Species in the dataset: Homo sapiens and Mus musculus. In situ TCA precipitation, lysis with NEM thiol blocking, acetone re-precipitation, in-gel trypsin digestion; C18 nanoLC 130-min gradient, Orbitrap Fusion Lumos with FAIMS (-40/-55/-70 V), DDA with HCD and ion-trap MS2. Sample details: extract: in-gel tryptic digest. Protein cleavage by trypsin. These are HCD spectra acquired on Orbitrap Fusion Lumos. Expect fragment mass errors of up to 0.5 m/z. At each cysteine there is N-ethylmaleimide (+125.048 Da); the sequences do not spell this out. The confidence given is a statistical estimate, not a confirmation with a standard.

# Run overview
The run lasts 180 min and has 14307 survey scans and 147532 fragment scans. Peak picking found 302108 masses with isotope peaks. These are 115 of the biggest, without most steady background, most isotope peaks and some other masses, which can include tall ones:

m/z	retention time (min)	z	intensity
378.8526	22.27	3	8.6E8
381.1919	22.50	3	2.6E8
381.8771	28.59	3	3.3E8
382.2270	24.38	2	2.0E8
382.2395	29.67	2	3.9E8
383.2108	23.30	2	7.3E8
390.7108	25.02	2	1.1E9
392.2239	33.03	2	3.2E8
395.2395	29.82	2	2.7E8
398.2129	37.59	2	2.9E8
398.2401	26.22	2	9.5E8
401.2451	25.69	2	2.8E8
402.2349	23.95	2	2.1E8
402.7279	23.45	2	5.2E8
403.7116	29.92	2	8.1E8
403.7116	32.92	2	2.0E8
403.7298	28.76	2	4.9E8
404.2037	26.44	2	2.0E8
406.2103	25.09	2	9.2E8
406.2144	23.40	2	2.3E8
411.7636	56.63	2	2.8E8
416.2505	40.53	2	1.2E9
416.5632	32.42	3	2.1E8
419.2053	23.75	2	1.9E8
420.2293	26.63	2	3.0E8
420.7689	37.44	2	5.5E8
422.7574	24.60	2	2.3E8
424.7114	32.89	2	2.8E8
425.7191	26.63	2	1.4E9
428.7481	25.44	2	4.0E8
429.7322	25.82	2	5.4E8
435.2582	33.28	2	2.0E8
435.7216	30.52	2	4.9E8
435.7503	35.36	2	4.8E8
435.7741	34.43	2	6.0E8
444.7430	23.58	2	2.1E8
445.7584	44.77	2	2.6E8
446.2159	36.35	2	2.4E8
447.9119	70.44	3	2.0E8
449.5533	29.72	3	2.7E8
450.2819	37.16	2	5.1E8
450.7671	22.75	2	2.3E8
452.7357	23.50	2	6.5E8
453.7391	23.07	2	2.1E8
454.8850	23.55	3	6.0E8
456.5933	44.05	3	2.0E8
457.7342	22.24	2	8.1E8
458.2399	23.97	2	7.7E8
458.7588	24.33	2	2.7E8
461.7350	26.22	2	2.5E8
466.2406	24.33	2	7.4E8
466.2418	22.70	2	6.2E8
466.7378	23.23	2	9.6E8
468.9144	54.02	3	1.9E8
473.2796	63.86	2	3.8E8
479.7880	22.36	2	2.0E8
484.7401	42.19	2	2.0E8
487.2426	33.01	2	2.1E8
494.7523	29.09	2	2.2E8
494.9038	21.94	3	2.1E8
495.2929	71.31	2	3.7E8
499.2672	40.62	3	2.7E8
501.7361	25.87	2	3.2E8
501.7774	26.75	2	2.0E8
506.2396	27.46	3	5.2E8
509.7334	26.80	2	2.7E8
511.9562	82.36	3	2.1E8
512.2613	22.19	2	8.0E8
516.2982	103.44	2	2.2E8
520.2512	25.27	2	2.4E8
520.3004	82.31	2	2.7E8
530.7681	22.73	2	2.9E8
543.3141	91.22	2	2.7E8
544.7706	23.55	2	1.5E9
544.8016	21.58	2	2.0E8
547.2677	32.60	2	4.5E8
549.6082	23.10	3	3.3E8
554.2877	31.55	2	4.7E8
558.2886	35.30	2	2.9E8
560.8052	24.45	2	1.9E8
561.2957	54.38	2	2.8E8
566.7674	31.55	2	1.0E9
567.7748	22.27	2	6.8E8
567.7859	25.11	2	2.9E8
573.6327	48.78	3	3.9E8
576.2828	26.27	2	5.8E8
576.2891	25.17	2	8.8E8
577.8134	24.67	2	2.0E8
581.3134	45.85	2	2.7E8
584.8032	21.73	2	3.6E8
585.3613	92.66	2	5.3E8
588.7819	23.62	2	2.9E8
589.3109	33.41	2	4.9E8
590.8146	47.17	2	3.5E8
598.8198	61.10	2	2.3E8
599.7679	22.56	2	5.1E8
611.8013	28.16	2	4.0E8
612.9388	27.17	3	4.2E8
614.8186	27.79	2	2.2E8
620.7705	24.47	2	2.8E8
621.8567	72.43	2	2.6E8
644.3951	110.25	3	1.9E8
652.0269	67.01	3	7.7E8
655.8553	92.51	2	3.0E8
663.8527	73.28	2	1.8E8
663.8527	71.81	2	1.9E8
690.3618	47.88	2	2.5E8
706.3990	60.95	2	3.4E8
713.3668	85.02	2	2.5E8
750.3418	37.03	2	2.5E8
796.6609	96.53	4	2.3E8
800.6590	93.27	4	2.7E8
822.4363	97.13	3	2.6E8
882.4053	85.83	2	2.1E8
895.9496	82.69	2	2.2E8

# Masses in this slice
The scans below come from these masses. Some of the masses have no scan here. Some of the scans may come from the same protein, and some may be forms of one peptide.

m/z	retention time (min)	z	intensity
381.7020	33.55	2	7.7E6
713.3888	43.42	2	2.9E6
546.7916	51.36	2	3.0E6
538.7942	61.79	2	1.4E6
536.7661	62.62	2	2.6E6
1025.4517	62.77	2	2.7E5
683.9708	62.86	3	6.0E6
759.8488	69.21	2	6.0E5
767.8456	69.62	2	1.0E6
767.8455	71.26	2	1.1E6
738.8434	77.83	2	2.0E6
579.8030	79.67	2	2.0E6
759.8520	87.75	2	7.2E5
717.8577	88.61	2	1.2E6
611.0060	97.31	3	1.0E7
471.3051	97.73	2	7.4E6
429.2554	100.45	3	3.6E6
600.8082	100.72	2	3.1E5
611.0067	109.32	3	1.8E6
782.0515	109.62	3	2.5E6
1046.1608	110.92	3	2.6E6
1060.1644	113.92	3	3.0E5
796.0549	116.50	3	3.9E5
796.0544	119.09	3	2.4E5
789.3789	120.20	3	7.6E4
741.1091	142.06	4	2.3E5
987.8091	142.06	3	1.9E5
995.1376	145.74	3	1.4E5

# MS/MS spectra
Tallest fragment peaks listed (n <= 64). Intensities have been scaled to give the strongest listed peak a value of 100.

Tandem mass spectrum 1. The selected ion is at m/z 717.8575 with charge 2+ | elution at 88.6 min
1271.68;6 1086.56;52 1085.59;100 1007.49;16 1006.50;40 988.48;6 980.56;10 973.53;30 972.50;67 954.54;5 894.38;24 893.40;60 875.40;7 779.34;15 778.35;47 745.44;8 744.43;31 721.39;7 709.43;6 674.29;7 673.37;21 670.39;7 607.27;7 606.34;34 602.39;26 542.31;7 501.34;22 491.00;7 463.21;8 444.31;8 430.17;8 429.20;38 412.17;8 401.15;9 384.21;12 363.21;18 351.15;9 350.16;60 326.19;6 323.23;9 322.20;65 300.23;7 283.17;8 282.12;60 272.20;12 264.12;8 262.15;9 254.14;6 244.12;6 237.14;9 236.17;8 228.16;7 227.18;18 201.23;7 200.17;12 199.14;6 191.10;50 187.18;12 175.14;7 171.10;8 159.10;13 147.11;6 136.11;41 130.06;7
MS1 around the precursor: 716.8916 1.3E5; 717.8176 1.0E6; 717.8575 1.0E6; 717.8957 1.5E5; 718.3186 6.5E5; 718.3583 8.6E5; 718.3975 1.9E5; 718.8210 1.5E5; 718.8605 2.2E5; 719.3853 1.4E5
Best hit: YWLCAATGPSIK (99%)
Fragment ions: y_1-NH3 (130.06) | y_1 (147.11) | imm. W (159.10) | a_2 (322.20) | b_2 (350.16) | b_2 iso1 (351.15) | y_4 (444.31) | b_3 (463.21) | y_5 (501.34) | y_6 (602.39) | y_7 (673.37) | y_8 (744.43) | y_8 iso1 (745.44) | y_9-H2O (954.54) | y_9 (972.50) | y_9 iso1 (973.53) | y_10 (1085.59) | y_10 iso1 (1086.56) | y_11 (1271.68)

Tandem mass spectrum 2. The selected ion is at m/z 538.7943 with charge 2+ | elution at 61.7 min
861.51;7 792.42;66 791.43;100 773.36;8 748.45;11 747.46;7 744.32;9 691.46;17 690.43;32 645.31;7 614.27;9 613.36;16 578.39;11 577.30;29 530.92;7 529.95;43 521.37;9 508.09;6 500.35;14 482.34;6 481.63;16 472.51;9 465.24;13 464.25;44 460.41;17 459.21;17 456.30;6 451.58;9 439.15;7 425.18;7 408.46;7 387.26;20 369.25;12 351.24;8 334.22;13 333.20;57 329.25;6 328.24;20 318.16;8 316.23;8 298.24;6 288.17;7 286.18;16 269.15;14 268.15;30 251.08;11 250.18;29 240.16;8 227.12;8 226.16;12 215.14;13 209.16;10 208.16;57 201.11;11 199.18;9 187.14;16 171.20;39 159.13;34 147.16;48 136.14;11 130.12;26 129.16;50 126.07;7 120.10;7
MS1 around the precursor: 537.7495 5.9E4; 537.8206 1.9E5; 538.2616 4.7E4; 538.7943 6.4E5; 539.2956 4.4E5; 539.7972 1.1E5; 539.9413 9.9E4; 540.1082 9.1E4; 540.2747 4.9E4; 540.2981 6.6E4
Best hit: (ac)-DKTIIMWK (70%)
Fragment ions: y_1-H2O (129.16) | y_1 (147.16) | imm. W (159.13) | b_2-H2O (268.15) | b_2 (286.18) | y_2-NH3 (316.23) | y_2 (333.20) | b_3-H2O (369.25) | b_3 (387.26) | y_3 (464.25) | y_3 iso1 (465.24) | b_4-H2O (482.34) | b_4 (500.35) | parent-H2O++ (529.95) | y_4 (577.30) | y_4 iso1 (578.39) | b_5 (613.36) | y_5 (690.43) | y_5 iso1 (691.46) | b_6 (744.32) | y_6 (791.43) | y_6 iso1 (792.42)

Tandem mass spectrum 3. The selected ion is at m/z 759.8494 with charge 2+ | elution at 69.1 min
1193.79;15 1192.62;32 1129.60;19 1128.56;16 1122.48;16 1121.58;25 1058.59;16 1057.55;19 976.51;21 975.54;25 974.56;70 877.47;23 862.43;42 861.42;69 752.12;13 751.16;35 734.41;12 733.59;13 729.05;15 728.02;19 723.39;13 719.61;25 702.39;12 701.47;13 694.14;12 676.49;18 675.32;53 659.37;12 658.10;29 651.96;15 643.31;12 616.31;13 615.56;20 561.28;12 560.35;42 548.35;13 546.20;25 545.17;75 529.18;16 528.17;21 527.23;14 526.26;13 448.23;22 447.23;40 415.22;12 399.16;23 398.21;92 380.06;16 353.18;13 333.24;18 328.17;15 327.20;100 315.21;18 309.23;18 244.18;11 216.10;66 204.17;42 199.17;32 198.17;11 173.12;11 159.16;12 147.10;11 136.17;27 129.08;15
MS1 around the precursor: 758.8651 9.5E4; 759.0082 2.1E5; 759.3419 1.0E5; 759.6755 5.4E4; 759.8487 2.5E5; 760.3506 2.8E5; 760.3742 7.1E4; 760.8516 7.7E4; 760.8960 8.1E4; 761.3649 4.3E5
Best hit: (+26)-DGQAM(ox)LWDLNEGK (50%)
Fragment ions: y_1-H2O (129.08) | y_1 (147.10) | imm. W (159.16) | b_2 (199.17) | y_2 (204.17) | b_3-H2O (309.23) | y_3-H2O (315.21) | b_3 (327.20) | y_3 (333.24) | b_4 (398.21) | b_4 iso1 (399.16) | y_4 (447.23) | b_5-H2O (527.23) | b_5-NH3 (528.17) | b_5 (545.17) | b_5 iso1 (546.20) | y_5 (560.35) | y_5 iso1 (561.28) | y_6 (675.32) | y_6 iso1 (676.49) | parent-H2O++ (751.16) | y_7 (861.42) | y_7 iso1 (862.43) | y_8 (974.56) | y_8 iso1 (975.54) | y_9 (1121.58) | y_9 iso1 (1122.48) | y_10 (1192.62) | y_10 iso1 (1193.79)

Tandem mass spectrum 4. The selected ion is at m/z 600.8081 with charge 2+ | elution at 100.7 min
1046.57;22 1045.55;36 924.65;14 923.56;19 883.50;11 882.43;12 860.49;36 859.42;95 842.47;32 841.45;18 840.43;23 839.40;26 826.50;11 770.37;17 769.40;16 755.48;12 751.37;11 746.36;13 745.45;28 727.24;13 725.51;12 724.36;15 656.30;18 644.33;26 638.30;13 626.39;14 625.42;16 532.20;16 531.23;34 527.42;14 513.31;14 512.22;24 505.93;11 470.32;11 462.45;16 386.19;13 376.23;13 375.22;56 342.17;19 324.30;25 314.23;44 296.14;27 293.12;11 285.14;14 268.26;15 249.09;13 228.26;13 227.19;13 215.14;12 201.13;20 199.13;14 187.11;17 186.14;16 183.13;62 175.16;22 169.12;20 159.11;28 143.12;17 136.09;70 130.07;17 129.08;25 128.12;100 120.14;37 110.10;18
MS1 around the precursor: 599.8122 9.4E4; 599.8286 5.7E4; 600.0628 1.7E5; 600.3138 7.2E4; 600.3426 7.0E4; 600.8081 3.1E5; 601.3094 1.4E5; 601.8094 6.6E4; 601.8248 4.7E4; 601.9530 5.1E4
Best hit: (ac)-LWNTLGVCK (75%)
Fragment ions: a_1 (128.12) | imm. W (159.11) | a_2 (314.23) | b_2 (342.17) | y_2 (375.22) | y_2 iso1 (376.23) | y_4 (531.23) | y_4 iso1 (532.20) | y_5 (644.33) | y_6 (745.45) | y_6 iso1 (746.36) | b_7 (826.50) | y_7 (859.42) | y_7 iso1 (860.49) | y_8 (1045.55) | y_8 iso1 (1046.57)

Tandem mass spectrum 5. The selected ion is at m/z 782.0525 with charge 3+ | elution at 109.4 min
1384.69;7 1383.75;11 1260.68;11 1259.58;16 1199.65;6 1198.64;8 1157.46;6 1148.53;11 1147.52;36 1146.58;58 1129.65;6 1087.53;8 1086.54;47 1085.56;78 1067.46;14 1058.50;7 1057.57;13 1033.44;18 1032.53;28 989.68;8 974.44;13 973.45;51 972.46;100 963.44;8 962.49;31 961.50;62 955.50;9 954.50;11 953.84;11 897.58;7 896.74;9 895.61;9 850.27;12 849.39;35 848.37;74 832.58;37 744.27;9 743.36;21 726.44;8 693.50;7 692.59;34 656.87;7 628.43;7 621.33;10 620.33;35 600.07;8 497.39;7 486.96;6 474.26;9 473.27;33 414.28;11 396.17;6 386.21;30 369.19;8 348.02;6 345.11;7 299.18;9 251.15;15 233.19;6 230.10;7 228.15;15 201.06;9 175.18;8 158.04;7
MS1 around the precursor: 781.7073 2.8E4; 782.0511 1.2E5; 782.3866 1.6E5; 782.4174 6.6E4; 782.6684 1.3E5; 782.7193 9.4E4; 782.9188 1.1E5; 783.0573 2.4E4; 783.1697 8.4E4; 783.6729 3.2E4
Best hit: HLYTLDGGDIINALCFSPNR (99%)
Fragment ions: y_1-NH3 (158.04) | y_1 (175.18) | b_2-H2O (233.19) | b_2 (251.15) | y_3-NH3 (369.19) | y_3 (386.21) | b_3-H2O (396.17) | b_3 (414.28) | y_4 (473.27) | y_4 iso1 (474.26) | b_9++ (486.96) | b_4-H2O (497.39) | b_11++ (600.07) | y_5 (620.33) | y_5 iso1 (621.33) | b_5 (628.43) | b_12++ (656.87) | b_13++ (692.59) | b_6 (743.36) | b_6 iso1 (744.27) | y_6 (848.37) | y_6 iso1 (849.39) | b_9-H2O (954.50) | y_7 (961.50) | y_7 iso1 (962.49) | b_9 (972.46) | b_9 iso1 (973.45) | y_8 (1032.53) | y_8 iso1 (1033.44) | a_10 (1057.57) | b_10-H2O (1067.46) | b_10 or b_19++ (1085.56) | y_9-NH3 (1129.65) | y_9 (1146.58) | y_9 iso1 (1147.52) | b_11 (1198.64) | b_11 iso1 (1199.65) | y_10 (1259.58) | y_10 iso1 (1260.68) | b_13 (1383.75) | b_13 iso1 (1384.69)

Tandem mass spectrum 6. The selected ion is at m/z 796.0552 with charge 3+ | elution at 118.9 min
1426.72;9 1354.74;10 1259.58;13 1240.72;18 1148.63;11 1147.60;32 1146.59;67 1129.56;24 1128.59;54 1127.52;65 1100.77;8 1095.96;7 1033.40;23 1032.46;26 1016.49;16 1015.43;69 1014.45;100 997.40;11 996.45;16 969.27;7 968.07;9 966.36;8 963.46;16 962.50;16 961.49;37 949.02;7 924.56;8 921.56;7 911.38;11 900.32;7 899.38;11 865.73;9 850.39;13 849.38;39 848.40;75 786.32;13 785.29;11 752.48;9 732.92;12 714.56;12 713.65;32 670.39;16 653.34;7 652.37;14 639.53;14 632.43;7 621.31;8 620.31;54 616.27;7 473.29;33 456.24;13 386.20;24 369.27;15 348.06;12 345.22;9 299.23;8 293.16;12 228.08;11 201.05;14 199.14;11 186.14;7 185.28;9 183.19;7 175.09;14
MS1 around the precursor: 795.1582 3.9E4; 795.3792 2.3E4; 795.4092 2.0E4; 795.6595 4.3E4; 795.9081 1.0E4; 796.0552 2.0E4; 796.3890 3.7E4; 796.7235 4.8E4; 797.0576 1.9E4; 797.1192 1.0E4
Best hit: (ac)-HLYTLDGGDIINALCFSPNR (50%)
Fragment ions: y_1 (175.09) | b_2 (293.16) | y_3-NH3 (369.27) | y_3 (386.20) | b_3 (456.24) | y_4 (473.29) | y_5 (620.31) | y_5 iso1 (621.31) | b_5-H2O (652.37) | b_5-H2O iso1 (653.34) | b_5 (670.39) | b_13++ (713.65) | b_6 (785.29) | y_6 (848.40) | y_6 iso1 (849.38) | b_8 (899.38) | b_8 iso1 (900.32) | y_7 (961.49) | y_7 iso1 (962.50) | y_17++ (966.36) | b_9-H2O (996.45) | b_9-H2O iso1 (997.40) | b_9 (1014.45) | b_9 iso1 (1015.43) | y_8 (1032.46) | b_10 (1127.52) | b_10 iso1 (1128.59) | y_9 (1146.59) | y_9 iso1 (1147.60) | b_11 (1240.72) | y_10 (1259.58) | b_12 or y_11-H2O (1354.74)

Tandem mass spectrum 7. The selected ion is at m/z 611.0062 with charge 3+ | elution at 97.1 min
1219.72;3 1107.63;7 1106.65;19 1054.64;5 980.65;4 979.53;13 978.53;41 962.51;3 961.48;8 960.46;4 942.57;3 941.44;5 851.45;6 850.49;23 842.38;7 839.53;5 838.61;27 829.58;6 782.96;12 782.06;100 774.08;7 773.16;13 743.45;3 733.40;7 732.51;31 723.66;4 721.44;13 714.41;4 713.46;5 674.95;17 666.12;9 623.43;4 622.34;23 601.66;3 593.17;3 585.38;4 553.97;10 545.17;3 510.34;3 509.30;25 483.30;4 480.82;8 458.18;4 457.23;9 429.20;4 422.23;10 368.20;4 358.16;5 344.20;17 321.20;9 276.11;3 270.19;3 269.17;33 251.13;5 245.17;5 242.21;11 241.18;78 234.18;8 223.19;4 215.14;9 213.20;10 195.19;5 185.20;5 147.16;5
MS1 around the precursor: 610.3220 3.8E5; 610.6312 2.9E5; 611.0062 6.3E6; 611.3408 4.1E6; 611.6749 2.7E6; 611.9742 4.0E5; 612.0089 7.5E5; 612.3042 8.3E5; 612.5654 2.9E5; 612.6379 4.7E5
Best hit: (ac)-IIVDELKQEVISTSSK (80%)
Fragment ions: y_1 (147.16) | y_2 (234.18) | a_2 (241.18) | b_2-H2O (251.13) | b_2 (269.17) | y_3 (321.20) | b_3 (368.20) | y_4 (422.23) | y_9-H2O++ (480.82) | b_4 (483.30) | y_5 (509.30) | y_5 iso1 (510.34) | y_10++ (553.97) | y_6 (622.34) | y_6 iso1 (623.43) | y_12-H2O++ (666.12) | y_12++ (674.95) | y_7 (721.44) | y_13++ (732.51) | y_14-H2O++ (773.16) | y_14++ (782.06) | y_15-H2O++ (829.58) | y_15++ (838.61) | y_8 (850.49) | y_8 iso1 (851.45) | y_9-NH3 (961.48) | y_9-NH3 iso1 (962.51) | y_9 (978.53) | y_9 iso1 (979.53) | y_10 (1106.65) | y_10 iso1 (1107.63) | y_11 (1219.72)

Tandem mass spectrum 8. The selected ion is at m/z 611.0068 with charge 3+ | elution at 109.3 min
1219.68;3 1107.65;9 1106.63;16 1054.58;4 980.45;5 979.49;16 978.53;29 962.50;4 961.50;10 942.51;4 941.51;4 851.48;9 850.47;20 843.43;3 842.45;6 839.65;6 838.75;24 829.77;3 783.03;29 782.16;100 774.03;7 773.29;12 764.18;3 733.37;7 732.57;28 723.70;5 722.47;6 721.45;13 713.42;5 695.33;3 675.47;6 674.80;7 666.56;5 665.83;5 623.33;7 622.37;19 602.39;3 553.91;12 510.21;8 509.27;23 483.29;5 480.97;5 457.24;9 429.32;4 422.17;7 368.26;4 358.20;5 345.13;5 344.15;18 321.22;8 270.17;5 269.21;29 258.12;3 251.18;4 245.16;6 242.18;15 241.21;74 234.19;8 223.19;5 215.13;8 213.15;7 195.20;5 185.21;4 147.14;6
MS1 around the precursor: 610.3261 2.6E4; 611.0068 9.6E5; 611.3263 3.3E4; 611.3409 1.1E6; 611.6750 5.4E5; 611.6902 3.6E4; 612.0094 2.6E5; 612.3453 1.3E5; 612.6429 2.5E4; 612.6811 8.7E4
Best hit: (ac)-IIVDELKQEVISTSSK (80%)
Fragment ions: y_1 (147.14) | y_2 (234.19) | a_2 (241.21) | b_2-H2O (251.18) | b_2 (269.21) | y_3 (321.22) | b_3 (368.26) | y_4 (422.17) | b_4 (483.29) | y_5 (509.27) | y_5 iso1 (510.21) | y_10++ (553.91) | y_6 (622.37) | y_6 iso1 (623.33) | y_12++ (674.80) | y_7 (721.45) | y_7 iso1 (722.47) | y_13++ (732.57) | y_14++ (782.16) | y_15++ (838.75) | y_8 (850.47) | y_8 iso1 (851.48) | y_9-NH3 (961.50) | y_9-NH3 iso1 (962.50) | y_9 (978.53) | y_9 iso1 (979.49) | y_10 (1106.63) | y_10 iso1 (1107.65) | y_11 (1219.68)

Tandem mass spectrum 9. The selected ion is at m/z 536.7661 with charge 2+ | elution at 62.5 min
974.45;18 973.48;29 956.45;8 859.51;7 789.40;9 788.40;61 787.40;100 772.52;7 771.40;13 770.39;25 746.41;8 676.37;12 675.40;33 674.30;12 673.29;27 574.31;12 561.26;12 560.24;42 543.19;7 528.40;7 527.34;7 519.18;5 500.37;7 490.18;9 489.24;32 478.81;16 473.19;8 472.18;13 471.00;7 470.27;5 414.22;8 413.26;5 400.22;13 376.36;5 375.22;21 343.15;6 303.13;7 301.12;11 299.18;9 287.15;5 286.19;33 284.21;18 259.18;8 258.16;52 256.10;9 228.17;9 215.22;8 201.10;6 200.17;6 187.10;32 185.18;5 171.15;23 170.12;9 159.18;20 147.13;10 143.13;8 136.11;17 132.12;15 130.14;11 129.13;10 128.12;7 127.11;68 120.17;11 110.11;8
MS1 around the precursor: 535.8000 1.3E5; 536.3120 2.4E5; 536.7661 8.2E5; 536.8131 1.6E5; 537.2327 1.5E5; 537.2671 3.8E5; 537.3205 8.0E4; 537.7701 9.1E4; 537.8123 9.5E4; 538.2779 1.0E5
Best hit: VWNLANCK (99%)
Fragment ions: y_1-H2O (129.13) | y_1-NH3 (130.14) | y_1 (147.13) | imm. W (159.18) | a_2 (258.16) | b_2 (286.19) | y_2 (375.22) | y_2 iso1 (376.36) | b_3 (400.22) | y_3-NH3 (472.18) | y_3 (489.24) | y_3 iso1 (490.18) | y_4-NH3 (543.19) | y_4 (560.24) | y_4 iso1 (561.26) | y_5 (673.29) | y_5 iso1 (674.30) | y_6-NH3 (770.39) | y_6-NH3 iso1 (771.40) | y_6 (787.40) | y_6 iso1 (788.40) | y_7-NH3 (956.45) | y_7 (973.48) | y_7 iso1 (974.45)

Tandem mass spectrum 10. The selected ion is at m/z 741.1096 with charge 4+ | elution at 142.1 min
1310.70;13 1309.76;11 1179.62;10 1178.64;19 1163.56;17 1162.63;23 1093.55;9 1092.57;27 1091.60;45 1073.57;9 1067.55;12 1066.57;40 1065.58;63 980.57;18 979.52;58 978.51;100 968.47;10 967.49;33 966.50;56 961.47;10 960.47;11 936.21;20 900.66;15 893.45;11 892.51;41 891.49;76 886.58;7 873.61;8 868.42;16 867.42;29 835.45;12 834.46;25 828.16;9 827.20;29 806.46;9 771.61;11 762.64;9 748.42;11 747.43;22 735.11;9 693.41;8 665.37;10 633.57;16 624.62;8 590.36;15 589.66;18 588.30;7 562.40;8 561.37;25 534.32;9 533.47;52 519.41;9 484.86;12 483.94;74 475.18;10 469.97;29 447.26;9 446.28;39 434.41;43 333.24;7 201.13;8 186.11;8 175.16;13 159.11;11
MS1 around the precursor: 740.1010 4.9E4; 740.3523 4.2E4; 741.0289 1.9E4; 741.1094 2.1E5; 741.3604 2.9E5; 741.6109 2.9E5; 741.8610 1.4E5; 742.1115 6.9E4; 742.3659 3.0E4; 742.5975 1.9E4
Best hit: GHSHFVSDVVISSDGQFALSGSWDGTLR (99%)
Fragment ions: imm. W (159.11) | y_1 (175.16) | b_4-H2O++ (201.13) | b_6++ (333.24) | b_8++ (434.41) | y_4 (446.28) | y_4 iso1 (447.26) | b_9++ (483.94) | b_10++ (533.47) | y_5 (561.37) | y_5 iso1 (562.40) | b_12++ (633.57) | b_6 (665.37) | y_6 (747.43) | y_6 iso1 (748.42) | b_16++ (827.20) | y_7 (834.46) | y_7 iso1 (835.45) | b_8 (867.42) | b_8 iso1 (868.42) | y_8 (891.49) | b_17++ (900.66) | b_18++ (936.21) | y_9-H2O (960.47) | b_9 (966.50) | b_9 iso1 (967.49) | y_9 (978.51) | y_9 iso1 (979.52) | b_10 (1065.58) | b_10 iso1 (1066.57) | y_10-H2O (1073.57) | y_10 (1091.60) | y_10 iso1 (1092.57) | y_11 (1162.63) | y_11 iso1 (1163.56) | b_11 (1178.64) | b_11 iso1 (1179.62) | y_12 (1309.76)

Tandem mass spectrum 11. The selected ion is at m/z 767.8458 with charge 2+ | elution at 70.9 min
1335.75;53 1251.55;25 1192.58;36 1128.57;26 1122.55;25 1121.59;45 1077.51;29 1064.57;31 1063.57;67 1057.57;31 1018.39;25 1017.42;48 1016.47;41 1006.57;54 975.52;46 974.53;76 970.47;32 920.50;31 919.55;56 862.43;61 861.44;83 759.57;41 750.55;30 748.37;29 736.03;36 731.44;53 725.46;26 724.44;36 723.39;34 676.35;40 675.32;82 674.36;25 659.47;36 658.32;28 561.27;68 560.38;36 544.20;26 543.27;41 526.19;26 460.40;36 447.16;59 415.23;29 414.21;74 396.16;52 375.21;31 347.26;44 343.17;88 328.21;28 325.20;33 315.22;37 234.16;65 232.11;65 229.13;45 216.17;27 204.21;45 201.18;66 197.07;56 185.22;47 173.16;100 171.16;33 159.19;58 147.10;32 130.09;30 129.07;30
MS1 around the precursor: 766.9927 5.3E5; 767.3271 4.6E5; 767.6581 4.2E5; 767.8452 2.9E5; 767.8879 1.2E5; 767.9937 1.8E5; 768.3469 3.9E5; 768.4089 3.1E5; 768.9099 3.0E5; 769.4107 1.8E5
Best hit: (ac)-DGQAM(ox)LWDLNEGK (25%)
Fragment ions: y_1 (147.10) | imm. W (159.19) | b_2-H2O (197.07) | y_2 (204.21) | a_3 (315.22) | b_3-H2O (325.20) | b_3 (343.17) | b_4-H2O (396.16) | b_4 (414.21) | b_4 iso1 (415.23) | y_4 (447.16) | b_5-H2O (543.27) | y_5 (560.38) | b_5 (561.27) | y_6-NH3 (658.32) | b_6 (674.36) | y_6 (675.32) | y_6 iso1 (676.35) | y_7 (861.44) | y_8 (974.53) | y_9 (1121.59) | y_9 iso1 (1122.55) | y_10 (1192.58)

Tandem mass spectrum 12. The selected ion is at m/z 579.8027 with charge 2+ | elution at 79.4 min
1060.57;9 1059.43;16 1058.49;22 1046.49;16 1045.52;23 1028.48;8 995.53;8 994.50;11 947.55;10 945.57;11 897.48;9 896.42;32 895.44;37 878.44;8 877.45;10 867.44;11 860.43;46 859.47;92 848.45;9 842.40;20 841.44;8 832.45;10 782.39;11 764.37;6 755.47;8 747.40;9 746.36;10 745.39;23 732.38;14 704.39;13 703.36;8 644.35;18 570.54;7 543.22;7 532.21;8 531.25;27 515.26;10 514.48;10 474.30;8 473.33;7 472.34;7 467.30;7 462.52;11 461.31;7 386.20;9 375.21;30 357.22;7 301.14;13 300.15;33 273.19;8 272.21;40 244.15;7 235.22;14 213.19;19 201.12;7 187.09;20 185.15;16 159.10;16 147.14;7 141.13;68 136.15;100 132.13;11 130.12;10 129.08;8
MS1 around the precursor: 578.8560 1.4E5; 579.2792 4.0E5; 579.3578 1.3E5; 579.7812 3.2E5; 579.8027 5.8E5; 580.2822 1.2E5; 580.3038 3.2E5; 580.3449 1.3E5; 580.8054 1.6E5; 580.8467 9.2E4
Best hit: LWNTLGVCK (99%)
Fragment ions: y_1-H2O (129.08) | y_1-NH3 (130.12) | y_1 (147.14) | imm. W (159.10) | a_2 (272.21) | b_2 (300.15) | y_2-H2O (357.22) | y_2 (375.21) | a_3 (386.20) | y_3 (474.30) | y_4 (531.25) | y_4 iso1 (532.21) | y_5 (644.35) | y_6 (745.39) | y_6 iso1 (746.36) | y_7-H2O (841.44) | y_7-NH3 (842.40) | y_7 (859.47) | y_7 iso1 (860.43) | b_8-H2O (994.50) | b_8-H2O iso1 (995.53) | y_8-NH3 (1028.48) | y_8 (1045.52) | y_8 iso1 (1046.49)

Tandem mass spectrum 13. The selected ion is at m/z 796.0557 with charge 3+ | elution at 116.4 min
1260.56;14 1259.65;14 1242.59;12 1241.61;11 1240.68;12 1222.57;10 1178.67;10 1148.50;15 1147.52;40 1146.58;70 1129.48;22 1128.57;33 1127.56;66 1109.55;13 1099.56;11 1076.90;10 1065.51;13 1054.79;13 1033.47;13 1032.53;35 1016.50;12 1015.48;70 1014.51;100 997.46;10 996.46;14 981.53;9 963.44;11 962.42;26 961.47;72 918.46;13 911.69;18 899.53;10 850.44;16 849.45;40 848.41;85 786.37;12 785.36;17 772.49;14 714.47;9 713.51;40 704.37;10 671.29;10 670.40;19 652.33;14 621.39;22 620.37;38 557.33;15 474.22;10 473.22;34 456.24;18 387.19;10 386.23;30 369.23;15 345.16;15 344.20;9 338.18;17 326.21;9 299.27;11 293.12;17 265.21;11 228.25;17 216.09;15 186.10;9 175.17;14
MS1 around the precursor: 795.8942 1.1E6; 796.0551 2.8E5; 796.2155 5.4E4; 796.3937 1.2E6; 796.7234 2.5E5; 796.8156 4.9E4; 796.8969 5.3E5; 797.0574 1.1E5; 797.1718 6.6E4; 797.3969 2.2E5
Best hit: (ac)-HLYTLDGGDIINALCFSPNR (35%)
Fragment ions: y_1 (175.17) | a_2 (265.21) | b_2 (293.12) | y_3-NH3 (369.23) | y_3 (386.23) | y_3 iso1 (387.19) | b_3 (456.24) | y_4 (473.22) | y_4 iso1 (474.22) | b_4 (557.33) | y_5 (620.37) | b_5-H2O (652.33) | b_5 (670.40) | b_5 iso1 (671.29) | b_13-H2O++ (704.37) | b_13++ (713.51) | b_6 (785.36) | y_6 (848.41) | y_6 iso1 (849.45) | b_8 (899.53) | y_7 (961.47) | y_7 iso1 (962.42) | b_9-H2O (996.46) | b_9-H2O iso1 (997.46) | b_9 (1014.51) | b_9 iso1 (1015.48) | y_8 (1032.53) | y_8 iso1 (1033.47) | b_10-H2O (1109.55) | b_10 (1127.56) | b_10 iso1 (1128.57) | y_9 (1146.58) | y_9 iso1 (1147.52) | b_11 (1240.68) | b_11 iso1 (1241.61) | y_10-NH3 (1242.59) | y_10 (1259.65) | y_10 iso1 (1260.56)

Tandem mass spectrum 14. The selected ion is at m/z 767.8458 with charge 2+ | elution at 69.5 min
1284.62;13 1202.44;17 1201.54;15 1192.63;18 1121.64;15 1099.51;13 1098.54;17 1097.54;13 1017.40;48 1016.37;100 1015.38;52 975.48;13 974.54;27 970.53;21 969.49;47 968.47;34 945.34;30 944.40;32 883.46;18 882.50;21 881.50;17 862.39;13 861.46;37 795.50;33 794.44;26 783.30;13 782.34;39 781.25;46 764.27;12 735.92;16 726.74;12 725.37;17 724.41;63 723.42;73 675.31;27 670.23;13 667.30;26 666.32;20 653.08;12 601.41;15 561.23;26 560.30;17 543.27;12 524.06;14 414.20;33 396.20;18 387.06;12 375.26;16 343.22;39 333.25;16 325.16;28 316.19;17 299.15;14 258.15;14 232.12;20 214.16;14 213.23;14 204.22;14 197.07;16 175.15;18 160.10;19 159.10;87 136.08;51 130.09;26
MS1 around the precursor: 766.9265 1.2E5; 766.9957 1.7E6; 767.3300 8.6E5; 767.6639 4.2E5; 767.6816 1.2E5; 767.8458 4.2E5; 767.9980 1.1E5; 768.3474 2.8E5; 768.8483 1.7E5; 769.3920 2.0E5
Best hit: (ac)-DGQAM(ox)LWDLNEGK (45%)
Fragment ions: a_1 or y_1-NH3 (130.09) | imm. W (159.10) | b_2-H2O (197.07) | y_2 (204.22) | y_3-NH3 (316.19) | b_3-H2O (325.16) | y_3 (333.25) | b_3 (343.22) | b_4-H2O (396.20) | b_4 (414.20) | b_5-H2O or y_5-NH3 (543.27) | y_5 (560.30) | b_5 (561.23) | y_6 (675.31) | y_7 (861.46) | y_7 iso1 (862.39) | y_8 (974.54) | y_9 (1121.64) | y_10 (1192.63) | b_10 (1202.44)

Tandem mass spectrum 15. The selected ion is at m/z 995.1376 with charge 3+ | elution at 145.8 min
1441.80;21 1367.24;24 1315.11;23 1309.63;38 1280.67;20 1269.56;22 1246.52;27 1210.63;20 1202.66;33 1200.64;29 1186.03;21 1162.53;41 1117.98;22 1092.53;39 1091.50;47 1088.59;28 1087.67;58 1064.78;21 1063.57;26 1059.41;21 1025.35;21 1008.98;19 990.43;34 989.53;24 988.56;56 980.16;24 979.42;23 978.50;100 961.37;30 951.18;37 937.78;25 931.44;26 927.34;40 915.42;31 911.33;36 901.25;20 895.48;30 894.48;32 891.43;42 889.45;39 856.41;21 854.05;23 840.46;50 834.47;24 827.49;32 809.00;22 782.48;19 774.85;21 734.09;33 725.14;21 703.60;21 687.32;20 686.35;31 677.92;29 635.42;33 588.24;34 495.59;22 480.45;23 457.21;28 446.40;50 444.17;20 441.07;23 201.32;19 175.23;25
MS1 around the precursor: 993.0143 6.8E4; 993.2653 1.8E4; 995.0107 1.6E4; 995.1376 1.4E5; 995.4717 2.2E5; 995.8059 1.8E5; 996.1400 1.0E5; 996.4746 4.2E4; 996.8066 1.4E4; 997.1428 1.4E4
Best hit: unknown

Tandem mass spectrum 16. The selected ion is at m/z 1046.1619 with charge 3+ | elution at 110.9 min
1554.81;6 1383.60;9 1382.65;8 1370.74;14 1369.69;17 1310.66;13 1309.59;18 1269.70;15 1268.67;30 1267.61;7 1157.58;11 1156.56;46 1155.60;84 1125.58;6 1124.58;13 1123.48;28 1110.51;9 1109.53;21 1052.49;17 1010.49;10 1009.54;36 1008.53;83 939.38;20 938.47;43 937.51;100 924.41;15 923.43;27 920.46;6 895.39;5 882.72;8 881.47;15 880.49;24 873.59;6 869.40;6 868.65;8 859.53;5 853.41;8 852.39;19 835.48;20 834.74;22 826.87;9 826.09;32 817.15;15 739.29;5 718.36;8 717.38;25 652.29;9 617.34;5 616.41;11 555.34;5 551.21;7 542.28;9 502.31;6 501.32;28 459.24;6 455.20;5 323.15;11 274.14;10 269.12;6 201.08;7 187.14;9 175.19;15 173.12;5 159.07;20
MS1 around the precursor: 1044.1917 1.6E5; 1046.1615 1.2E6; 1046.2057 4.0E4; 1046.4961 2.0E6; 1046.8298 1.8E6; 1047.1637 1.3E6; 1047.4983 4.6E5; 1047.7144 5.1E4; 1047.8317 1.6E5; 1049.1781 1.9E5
Best hit: AEPPQCTSLAWSADGQTLFAGYTDNLVR (99%)
Fragment ions: imm. W (159.07) | a_2 (173.12) | y_1 (175.19) | b_2 (201.08) | y_2 (274.14) | y_4 (501.32) | y_4 iso1 (502.31) | y_5 (616.41) | y_5 iso1 (617.34) | y_6 (717.38) | y_6 iso1 (718.36) | y_15++ (835.48) | b_7 (852.39) | b_7 iso1 (853.41) | y_7 (880.49) | y_7 iso1 (881.47) | y_8-NH3 (920.46) | y_8 (937.51) | y_8 iso1 (938.47) | y_9 (1008.53) | y_9 iso1 (1009.54) | b_9 (1052.49) | b_10 (1123.48) | b_10 iso1 (1124.58) | y_10 (1155.60) | y_10 iso1 (1156.56) | y_11 (1268.67) | y_11 iso1 (1269.70) | b_11 (1309.59) | b_11 iso1 (1310.66) | y_12 (1369.69) | y_12 iso1 (1370.74) | y_14 (1554.81)

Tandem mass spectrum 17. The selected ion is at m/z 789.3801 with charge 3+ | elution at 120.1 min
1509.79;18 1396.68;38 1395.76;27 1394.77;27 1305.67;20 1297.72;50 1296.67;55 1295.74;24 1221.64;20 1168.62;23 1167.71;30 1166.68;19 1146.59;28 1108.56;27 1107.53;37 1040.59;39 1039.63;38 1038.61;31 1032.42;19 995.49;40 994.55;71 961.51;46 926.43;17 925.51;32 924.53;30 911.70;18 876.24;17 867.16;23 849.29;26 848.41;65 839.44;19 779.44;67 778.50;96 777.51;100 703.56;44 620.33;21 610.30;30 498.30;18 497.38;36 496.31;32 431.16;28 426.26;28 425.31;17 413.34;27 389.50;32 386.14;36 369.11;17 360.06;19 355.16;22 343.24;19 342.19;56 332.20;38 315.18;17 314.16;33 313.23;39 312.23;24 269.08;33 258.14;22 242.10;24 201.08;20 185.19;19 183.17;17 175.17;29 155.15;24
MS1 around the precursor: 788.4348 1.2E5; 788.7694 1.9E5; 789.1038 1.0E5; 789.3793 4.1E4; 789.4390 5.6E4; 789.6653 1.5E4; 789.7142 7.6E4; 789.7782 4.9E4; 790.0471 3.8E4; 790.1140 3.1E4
Compared with scan 5, this peptide measures about 21.98 Da heavier. The peaks in common include scan 5's y_1, y_5, y_6, y_7, y_8 and y_9. Moved by the same mass, divided by the ion's charge: scan 5's b_9 to 994.55, b_13++ to 703.56.
Best hit: HLYTLDGGDIINALCFSPNR with a sodium ion in place of a proton (+21.982 Da); the site is not settled (90%)
Fragment ions: y_1 (175.17) | b_4++ (258.14) | y_3 or a_3 (386.14) | y_5 (620.33) | b_13++ (703.56) | b_8-H2O (839.44) | y_6 (848.41) | y_6 iso1 (849.29) | y_7 (961.51) | b_9 (994.55) | b_9 iso1 (995.49) | y_8 (1032.42) | b_18++ (1039.63) | b_10 (1107.53) | b_10 iso1 (1108.56) | y_9 (1146.59) | y_12 (1509.79)

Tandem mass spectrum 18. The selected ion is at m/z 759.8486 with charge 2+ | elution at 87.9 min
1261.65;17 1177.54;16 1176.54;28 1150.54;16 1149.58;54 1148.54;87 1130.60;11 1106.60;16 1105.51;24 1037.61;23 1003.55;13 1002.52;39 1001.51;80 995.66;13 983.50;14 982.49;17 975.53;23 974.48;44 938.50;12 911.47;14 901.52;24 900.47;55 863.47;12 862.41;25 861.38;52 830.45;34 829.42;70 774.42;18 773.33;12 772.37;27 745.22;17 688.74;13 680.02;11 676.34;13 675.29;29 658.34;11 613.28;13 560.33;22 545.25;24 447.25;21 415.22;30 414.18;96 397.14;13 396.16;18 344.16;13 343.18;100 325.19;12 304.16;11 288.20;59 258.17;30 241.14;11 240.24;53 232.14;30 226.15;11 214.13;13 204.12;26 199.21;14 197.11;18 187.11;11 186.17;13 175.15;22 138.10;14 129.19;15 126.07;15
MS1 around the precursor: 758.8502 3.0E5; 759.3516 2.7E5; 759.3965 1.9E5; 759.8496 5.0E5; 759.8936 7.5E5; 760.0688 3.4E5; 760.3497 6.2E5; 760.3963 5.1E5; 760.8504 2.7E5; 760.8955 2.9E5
Best hit: (ac)-DGQAMLWDLNEGK (50%)
Fragment ions: y_2-H2O (186.17) | b_2-H2O (197.11) | y_2 (204.12) | b_3-H2O (325.19) | b_3 (343.18) | b_4-H2O (396.16) | b_4 (414.18) | b_4 iso1 (415.22) | y_4 (447.25) | b_5 (545.25) | y_5 (560.33) | b_6 or y_6-NH3 (658.34) | y_6 (675.29) | y_6 iso1 (676.34) | y_7 (861.38) | y_7 iso1 (862.41) | y_8 (974.48) | y_8 iso1 (975.53) | y_9 (1105.51) | y_9 iso1 (1106.60) | y_10 (1176.54) | y_10 iso1 (1177.54)

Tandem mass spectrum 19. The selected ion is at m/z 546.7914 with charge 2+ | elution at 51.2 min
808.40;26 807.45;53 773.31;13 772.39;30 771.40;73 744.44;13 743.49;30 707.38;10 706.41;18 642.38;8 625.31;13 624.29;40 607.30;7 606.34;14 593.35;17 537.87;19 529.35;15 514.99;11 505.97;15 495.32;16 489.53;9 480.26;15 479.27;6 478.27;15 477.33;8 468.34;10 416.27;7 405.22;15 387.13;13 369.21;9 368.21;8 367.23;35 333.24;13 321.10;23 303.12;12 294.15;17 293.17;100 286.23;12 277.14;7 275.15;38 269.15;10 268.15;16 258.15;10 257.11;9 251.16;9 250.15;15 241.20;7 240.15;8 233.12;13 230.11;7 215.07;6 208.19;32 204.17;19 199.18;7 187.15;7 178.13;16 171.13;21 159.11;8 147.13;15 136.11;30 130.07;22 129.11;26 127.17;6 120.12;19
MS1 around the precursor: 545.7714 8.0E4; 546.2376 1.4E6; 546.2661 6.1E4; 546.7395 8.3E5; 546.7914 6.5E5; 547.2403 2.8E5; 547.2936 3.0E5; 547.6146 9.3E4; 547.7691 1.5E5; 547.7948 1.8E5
Best hit: (ac)-DKTIIM(ox)WK (65%); else DK(ac)TIIM(ox)WK (10%)
Fragment ions (top candidate): y_1-H2O (129.11) | y_1 (147.13) | imm. W (159.11) | a_2 (258.15) | b_2-H2O (268.15) | b_2 (286.23) | y_2 (333.24) | b_3-H2O (369.21) | b_3 (387.13) | y_7++ (468.34) | y_3 (480.26) | parent-H2O++ (537.87) | y_4 (593.35) | y_5 (706.41) | y_5 iso1 (707.38) | y_6 (807.45) | y_6 iso1 (808.40)

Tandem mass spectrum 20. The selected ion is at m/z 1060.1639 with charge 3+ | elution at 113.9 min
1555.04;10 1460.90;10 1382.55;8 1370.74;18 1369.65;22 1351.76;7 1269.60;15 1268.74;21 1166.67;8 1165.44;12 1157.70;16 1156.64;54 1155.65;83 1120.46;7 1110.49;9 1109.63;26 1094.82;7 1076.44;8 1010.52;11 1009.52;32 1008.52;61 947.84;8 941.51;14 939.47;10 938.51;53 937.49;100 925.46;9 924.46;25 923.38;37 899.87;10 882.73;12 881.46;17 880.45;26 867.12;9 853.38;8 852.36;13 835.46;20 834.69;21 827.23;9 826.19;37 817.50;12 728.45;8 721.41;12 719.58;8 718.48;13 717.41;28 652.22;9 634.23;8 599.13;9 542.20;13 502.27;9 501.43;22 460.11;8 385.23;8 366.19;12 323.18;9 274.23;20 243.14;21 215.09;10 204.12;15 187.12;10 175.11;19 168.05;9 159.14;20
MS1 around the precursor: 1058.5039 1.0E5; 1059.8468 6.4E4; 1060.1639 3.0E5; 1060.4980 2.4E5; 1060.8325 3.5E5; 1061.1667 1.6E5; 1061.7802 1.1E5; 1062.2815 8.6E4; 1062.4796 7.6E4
Best hit: no peptide assigned

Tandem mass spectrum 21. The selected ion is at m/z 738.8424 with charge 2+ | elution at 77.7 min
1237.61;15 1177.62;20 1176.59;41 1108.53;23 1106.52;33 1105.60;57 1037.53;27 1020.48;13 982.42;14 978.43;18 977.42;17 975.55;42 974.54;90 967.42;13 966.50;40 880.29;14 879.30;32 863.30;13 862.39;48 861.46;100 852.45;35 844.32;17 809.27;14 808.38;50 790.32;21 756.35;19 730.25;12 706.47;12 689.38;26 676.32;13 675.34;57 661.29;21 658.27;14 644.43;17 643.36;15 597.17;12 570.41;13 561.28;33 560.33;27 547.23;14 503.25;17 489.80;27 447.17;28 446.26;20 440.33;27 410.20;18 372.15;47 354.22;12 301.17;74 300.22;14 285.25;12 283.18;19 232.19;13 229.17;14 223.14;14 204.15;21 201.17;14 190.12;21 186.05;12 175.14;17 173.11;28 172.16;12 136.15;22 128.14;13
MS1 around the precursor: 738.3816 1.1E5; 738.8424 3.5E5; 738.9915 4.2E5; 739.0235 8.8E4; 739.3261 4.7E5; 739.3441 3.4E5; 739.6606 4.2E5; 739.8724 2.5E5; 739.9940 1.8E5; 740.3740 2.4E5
Best hit: DGQAMLWDLNEGK (99%)
Fragment ions: b_2 (173.11) | y_2 (204.15) | b_3-H2O (283.18) | b_3 (301.17) | b_4-H2O (354.22) | b_4 (372.15) | y_4 (447.17) | b_5 (503.25) | y_5 (560.33) | y_6 (675.34) | y_6 iso1 (676.32) | y_7 (861.46) | y_7 iso1 (862.39) | y_8 (974.54) | y_8 iso1 (975.55) | y_9 (1105.60) | y_9 iso1 (1106.52) | y_10 (1176.59) | y_10 iso1 (1177.62)

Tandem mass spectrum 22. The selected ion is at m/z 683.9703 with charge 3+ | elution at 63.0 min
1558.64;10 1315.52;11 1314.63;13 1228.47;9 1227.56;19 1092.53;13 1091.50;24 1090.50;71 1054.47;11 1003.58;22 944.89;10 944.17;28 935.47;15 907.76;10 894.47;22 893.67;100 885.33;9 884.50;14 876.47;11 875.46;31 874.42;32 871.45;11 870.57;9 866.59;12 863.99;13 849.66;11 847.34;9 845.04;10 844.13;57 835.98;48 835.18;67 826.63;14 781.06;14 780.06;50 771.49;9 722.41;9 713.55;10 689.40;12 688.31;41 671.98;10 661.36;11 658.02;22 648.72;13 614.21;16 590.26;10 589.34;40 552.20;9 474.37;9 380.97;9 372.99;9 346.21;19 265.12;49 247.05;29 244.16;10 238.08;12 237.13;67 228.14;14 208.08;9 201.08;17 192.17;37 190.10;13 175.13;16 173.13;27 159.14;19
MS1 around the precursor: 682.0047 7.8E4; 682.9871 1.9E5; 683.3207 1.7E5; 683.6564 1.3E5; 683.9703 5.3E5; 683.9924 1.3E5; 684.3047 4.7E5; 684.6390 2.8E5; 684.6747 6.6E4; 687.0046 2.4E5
Best hit: YTVQDESHSEWVSCVR (99%)
Fragment ions: imm. W (159.14) | y_1 (175.13) | a_2 (237.13) | b_2 (265.12) | b_3-H2O (346.21) | y_4 (589.34) | y_9++ (614.21) | y_10++ (658.02) | y_5 (688.31) | y_5 iso1 (689.40) | y_11-H2O++ (713.55) | y_11++ or b_12-H2O++ (722.41) | y_12++ (780.06) | y_13++ (844.13) | y_6 (874.42) | y_14-H2O++ (884.50) | y_14++ (893.67) | y_15++ (944.17) | y_7 (1003.58) | y_8 (1090.50) | y_8 iso1 (1091.50) | y_9 (1227.56) | y_9 iso1 (1228.47) | y_10 (1314.63) | y_10 iso1 (1315.52) | y_12 (1558.64)

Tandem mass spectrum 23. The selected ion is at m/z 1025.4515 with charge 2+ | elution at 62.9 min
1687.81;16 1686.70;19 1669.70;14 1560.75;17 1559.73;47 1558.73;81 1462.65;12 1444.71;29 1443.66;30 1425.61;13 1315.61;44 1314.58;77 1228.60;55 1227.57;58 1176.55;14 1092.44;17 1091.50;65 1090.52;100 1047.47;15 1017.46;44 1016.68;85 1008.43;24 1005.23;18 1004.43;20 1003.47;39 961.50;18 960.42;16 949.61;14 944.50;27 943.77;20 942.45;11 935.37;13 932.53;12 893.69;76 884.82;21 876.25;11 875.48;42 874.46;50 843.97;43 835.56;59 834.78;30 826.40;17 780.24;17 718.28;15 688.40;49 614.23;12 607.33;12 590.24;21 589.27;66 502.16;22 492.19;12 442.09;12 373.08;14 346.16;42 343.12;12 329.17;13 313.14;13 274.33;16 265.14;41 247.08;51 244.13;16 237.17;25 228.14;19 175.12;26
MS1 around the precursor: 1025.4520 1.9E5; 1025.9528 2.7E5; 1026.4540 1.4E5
The same neutral mass as scan 22, in a different charge state and at about the same time. Shared peaks include scan 22's y_7, y_8, y_9, y_9++, y_10, y_12, y_13++ and y_14++.
Best hit: YTVQDESHSEWVSCVR (99%)
Fragment ions: y_1 (175.12) | a_2 (237.17) | b_2-H2O (247.08) | b_2 (265.14) | y_2 (274.33) | b_3-H2O (346.16) | b_4 (492.19) | y_3 (502.16) | y_4 (589.27) | b_5 (607.33) | y_9++ (614.23) | y_5 (688.40) | b_6-H2O (718.28) | y_13++ (843.97) | y_6 (874.46) | y_14++ (893.69) | b_8-H2O (942.45) | b_8 (960.42) | y_7 (1003.47) | y_7 iso1 (1004.43) | parent-H2O++ (1016.68) | b_9 (1047.47) | y_8 (1090.52) | y_8 iso1 (1091.50) | b_10 (1176.55) | y_9 (1227.57) | y_9 iso1 (1228.60) | y_10 (1314.58) | y_10 iso1 (1315.61) | y_11-H2O (1425.61) | y_11 (1443.66) | y_11 iso1 (1444.71) | y_12 (1558.73) | y_12 iso1 (1559.73) | y_13-NH3 (1669.70) | y_13 (1686.70) | y_13 iso1 (1687.81)

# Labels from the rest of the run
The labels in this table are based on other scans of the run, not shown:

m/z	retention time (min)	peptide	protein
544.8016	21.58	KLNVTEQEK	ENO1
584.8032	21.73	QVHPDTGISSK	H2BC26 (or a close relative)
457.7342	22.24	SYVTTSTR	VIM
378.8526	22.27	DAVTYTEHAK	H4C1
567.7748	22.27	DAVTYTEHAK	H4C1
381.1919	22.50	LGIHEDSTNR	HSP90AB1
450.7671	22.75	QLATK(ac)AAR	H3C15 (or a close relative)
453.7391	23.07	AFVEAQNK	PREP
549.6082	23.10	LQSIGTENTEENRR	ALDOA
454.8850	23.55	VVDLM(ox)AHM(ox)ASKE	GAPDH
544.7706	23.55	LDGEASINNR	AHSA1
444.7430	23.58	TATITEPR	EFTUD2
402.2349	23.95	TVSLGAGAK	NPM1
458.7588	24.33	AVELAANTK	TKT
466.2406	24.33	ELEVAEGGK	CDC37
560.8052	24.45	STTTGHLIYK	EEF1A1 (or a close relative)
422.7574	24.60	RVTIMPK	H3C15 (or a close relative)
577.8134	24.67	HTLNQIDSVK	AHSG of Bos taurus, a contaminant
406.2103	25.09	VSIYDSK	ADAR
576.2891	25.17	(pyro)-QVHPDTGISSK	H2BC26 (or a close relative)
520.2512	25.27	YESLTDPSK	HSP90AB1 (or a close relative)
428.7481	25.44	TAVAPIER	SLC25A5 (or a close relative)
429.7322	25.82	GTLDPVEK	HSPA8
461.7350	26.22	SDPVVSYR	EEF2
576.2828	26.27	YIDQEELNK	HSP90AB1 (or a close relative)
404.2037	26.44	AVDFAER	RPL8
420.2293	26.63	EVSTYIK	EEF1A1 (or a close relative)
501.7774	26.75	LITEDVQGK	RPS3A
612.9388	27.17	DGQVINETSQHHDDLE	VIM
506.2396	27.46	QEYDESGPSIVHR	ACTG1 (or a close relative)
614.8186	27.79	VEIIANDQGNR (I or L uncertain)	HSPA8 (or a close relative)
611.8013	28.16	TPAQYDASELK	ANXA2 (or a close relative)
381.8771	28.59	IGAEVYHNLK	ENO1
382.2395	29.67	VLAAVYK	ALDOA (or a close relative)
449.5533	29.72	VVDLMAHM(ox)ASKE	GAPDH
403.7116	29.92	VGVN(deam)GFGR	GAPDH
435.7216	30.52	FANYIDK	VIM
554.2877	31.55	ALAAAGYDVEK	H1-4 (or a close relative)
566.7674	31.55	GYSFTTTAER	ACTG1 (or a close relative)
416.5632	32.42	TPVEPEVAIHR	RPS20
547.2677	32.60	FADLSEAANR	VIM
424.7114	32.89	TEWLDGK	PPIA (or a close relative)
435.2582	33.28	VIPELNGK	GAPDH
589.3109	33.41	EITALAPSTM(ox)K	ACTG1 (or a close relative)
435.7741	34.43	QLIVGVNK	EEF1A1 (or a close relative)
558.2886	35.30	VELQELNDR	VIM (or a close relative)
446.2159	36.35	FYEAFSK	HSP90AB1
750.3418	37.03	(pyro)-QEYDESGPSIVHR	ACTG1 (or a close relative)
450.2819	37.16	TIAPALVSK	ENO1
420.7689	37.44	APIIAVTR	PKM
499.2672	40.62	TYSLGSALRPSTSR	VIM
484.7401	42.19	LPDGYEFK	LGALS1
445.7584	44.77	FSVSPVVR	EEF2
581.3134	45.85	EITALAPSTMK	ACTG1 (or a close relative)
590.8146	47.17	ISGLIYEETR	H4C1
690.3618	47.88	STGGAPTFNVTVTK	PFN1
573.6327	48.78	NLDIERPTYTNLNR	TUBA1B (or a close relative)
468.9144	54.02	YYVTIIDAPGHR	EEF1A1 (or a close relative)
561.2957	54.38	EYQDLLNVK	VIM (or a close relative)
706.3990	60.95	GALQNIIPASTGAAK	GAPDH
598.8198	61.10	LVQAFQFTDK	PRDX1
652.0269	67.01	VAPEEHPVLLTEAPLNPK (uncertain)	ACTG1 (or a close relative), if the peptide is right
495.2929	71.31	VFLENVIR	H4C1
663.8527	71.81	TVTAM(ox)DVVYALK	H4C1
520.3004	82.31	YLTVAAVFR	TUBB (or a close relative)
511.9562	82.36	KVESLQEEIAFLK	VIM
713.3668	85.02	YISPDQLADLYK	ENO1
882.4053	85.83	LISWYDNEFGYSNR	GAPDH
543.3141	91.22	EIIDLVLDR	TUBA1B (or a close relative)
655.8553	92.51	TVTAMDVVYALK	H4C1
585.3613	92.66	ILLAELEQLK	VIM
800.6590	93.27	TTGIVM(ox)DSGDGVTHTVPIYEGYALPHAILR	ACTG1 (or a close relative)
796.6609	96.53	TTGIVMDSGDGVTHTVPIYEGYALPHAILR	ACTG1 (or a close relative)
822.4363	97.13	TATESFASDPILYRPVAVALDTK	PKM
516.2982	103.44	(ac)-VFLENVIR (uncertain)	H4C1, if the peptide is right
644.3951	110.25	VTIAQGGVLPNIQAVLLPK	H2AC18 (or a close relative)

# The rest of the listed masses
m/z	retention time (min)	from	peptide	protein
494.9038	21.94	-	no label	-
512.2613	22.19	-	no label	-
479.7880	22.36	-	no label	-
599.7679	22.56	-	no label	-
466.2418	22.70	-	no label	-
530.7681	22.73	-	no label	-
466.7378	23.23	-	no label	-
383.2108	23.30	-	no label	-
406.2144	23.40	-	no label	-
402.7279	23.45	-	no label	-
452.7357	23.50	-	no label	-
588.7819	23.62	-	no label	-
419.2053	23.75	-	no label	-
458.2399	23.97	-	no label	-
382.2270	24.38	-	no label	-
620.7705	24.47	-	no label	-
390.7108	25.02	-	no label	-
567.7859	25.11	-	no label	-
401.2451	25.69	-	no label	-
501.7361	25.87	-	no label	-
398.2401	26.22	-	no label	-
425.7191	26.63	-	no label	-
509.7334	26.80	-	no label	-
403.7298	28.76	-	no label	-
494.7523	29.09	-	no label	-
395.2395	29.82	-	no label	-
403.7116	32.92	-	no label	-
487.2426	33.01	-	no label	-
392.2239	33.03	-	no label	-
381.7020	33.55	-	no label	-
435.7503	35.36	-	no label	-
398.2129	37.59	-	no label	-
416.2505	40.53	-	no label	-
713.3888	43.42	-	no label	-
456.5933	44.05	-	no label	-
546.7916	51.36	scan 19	(ac)-DKTIIM(ox)WK (uncertain)	RACK1, if the peptide is right
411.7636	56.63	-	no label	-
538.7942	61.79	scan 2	(ac)-DKTIIMWK (uncertain)	RACK1, if the peptide is right
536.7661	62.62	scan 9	VWNLANCK	RACK1
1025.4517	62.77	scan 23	YTVQDESHSEWVSCVR	RACK1
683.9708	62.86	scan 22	YTVQDESHSEWVSCVR	RACK1
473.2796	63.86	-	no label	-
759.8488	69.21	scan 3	(+26)-DGQAM(ox)LWDLNEGK (only a guess)	RACK1, if the peptide is right
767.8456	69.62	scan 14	(ac)-DGQAM(ox)LWDLNEGK (only a guess)	RACK1, if the peptide is right
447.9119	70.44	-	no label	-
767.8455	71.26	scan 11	(ac)-DGQAM(ox)LWDLNEGK (only a guess)	RACK1, if the peptide is right
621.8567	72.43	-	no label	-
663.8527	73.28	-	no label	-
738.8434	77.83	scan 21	DGQAMLWDLNEGK	RACK1
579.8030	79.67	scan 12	LWNTLGVCK	RACK1
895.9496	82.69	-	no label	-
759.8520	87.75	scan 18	(ac)-DGQAMLWDLNEGK (uncertain)	RACK1, if the peptide is right
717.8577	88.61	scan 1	YWLCAATGPSIK	RACK1
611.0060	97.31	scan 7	(ac)-IIVDELKQEVISTSSK (uncertain)	RACK1, if the peptide is right
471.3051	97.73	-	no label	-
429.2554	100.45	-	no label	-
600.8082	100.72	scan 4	(ac)-LWNTLGVCK (uncertain)	RACK1, if the peptide is right
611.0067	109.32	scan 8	(ac)-IIVDELKQEVISTSSK (uncertain)	RACK1, if the peptide is right
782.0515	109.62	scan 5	HLYTLDGGDIINALCFSPNR	RACK1
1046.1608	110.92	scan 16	AEPPQCTSLAWSADGQTLFAGYTDNLVR	RACK1
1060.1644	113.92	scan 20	no label	-
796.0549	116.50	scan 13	(ac)-HLYTLDGGDIINALCFSPNR (only a guess)	RACK1, if the peptide is right
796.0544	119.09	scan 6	(ac)-HLYTLDGGDIINALCFSPNR (only a guess)	RACK1, if the peptide is right
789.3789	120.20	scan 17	HLYTLDGGDIINALCFSPNR + a sodium ion in place of a proton (+21.982 Da) (site open)	RACK1
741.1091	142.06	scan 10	GHSHFVSDVVISSDGQFALSGSWDGTLR	RACK1
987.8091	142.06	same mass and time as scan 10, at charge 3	GHSHFVSDVVISSDGQFALSGSWDGTLR	RACK1
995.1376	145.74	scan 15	no label	-

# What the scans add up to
- Scans 1, 5, 9, 10, 12, 16, 17, 21, 22 and 23: 8 peptides of Small ribosomal subunit protein RACK1 (RACK1, P63244, Homo sapiens). These scans cover residues 61-88, 131-155, 176-183, 213-257 and 281-308 of its 317 residues. Scans 2, 3, 4, 6, 7, 8, 11, 13, 14, 18 and 19 may belong here too.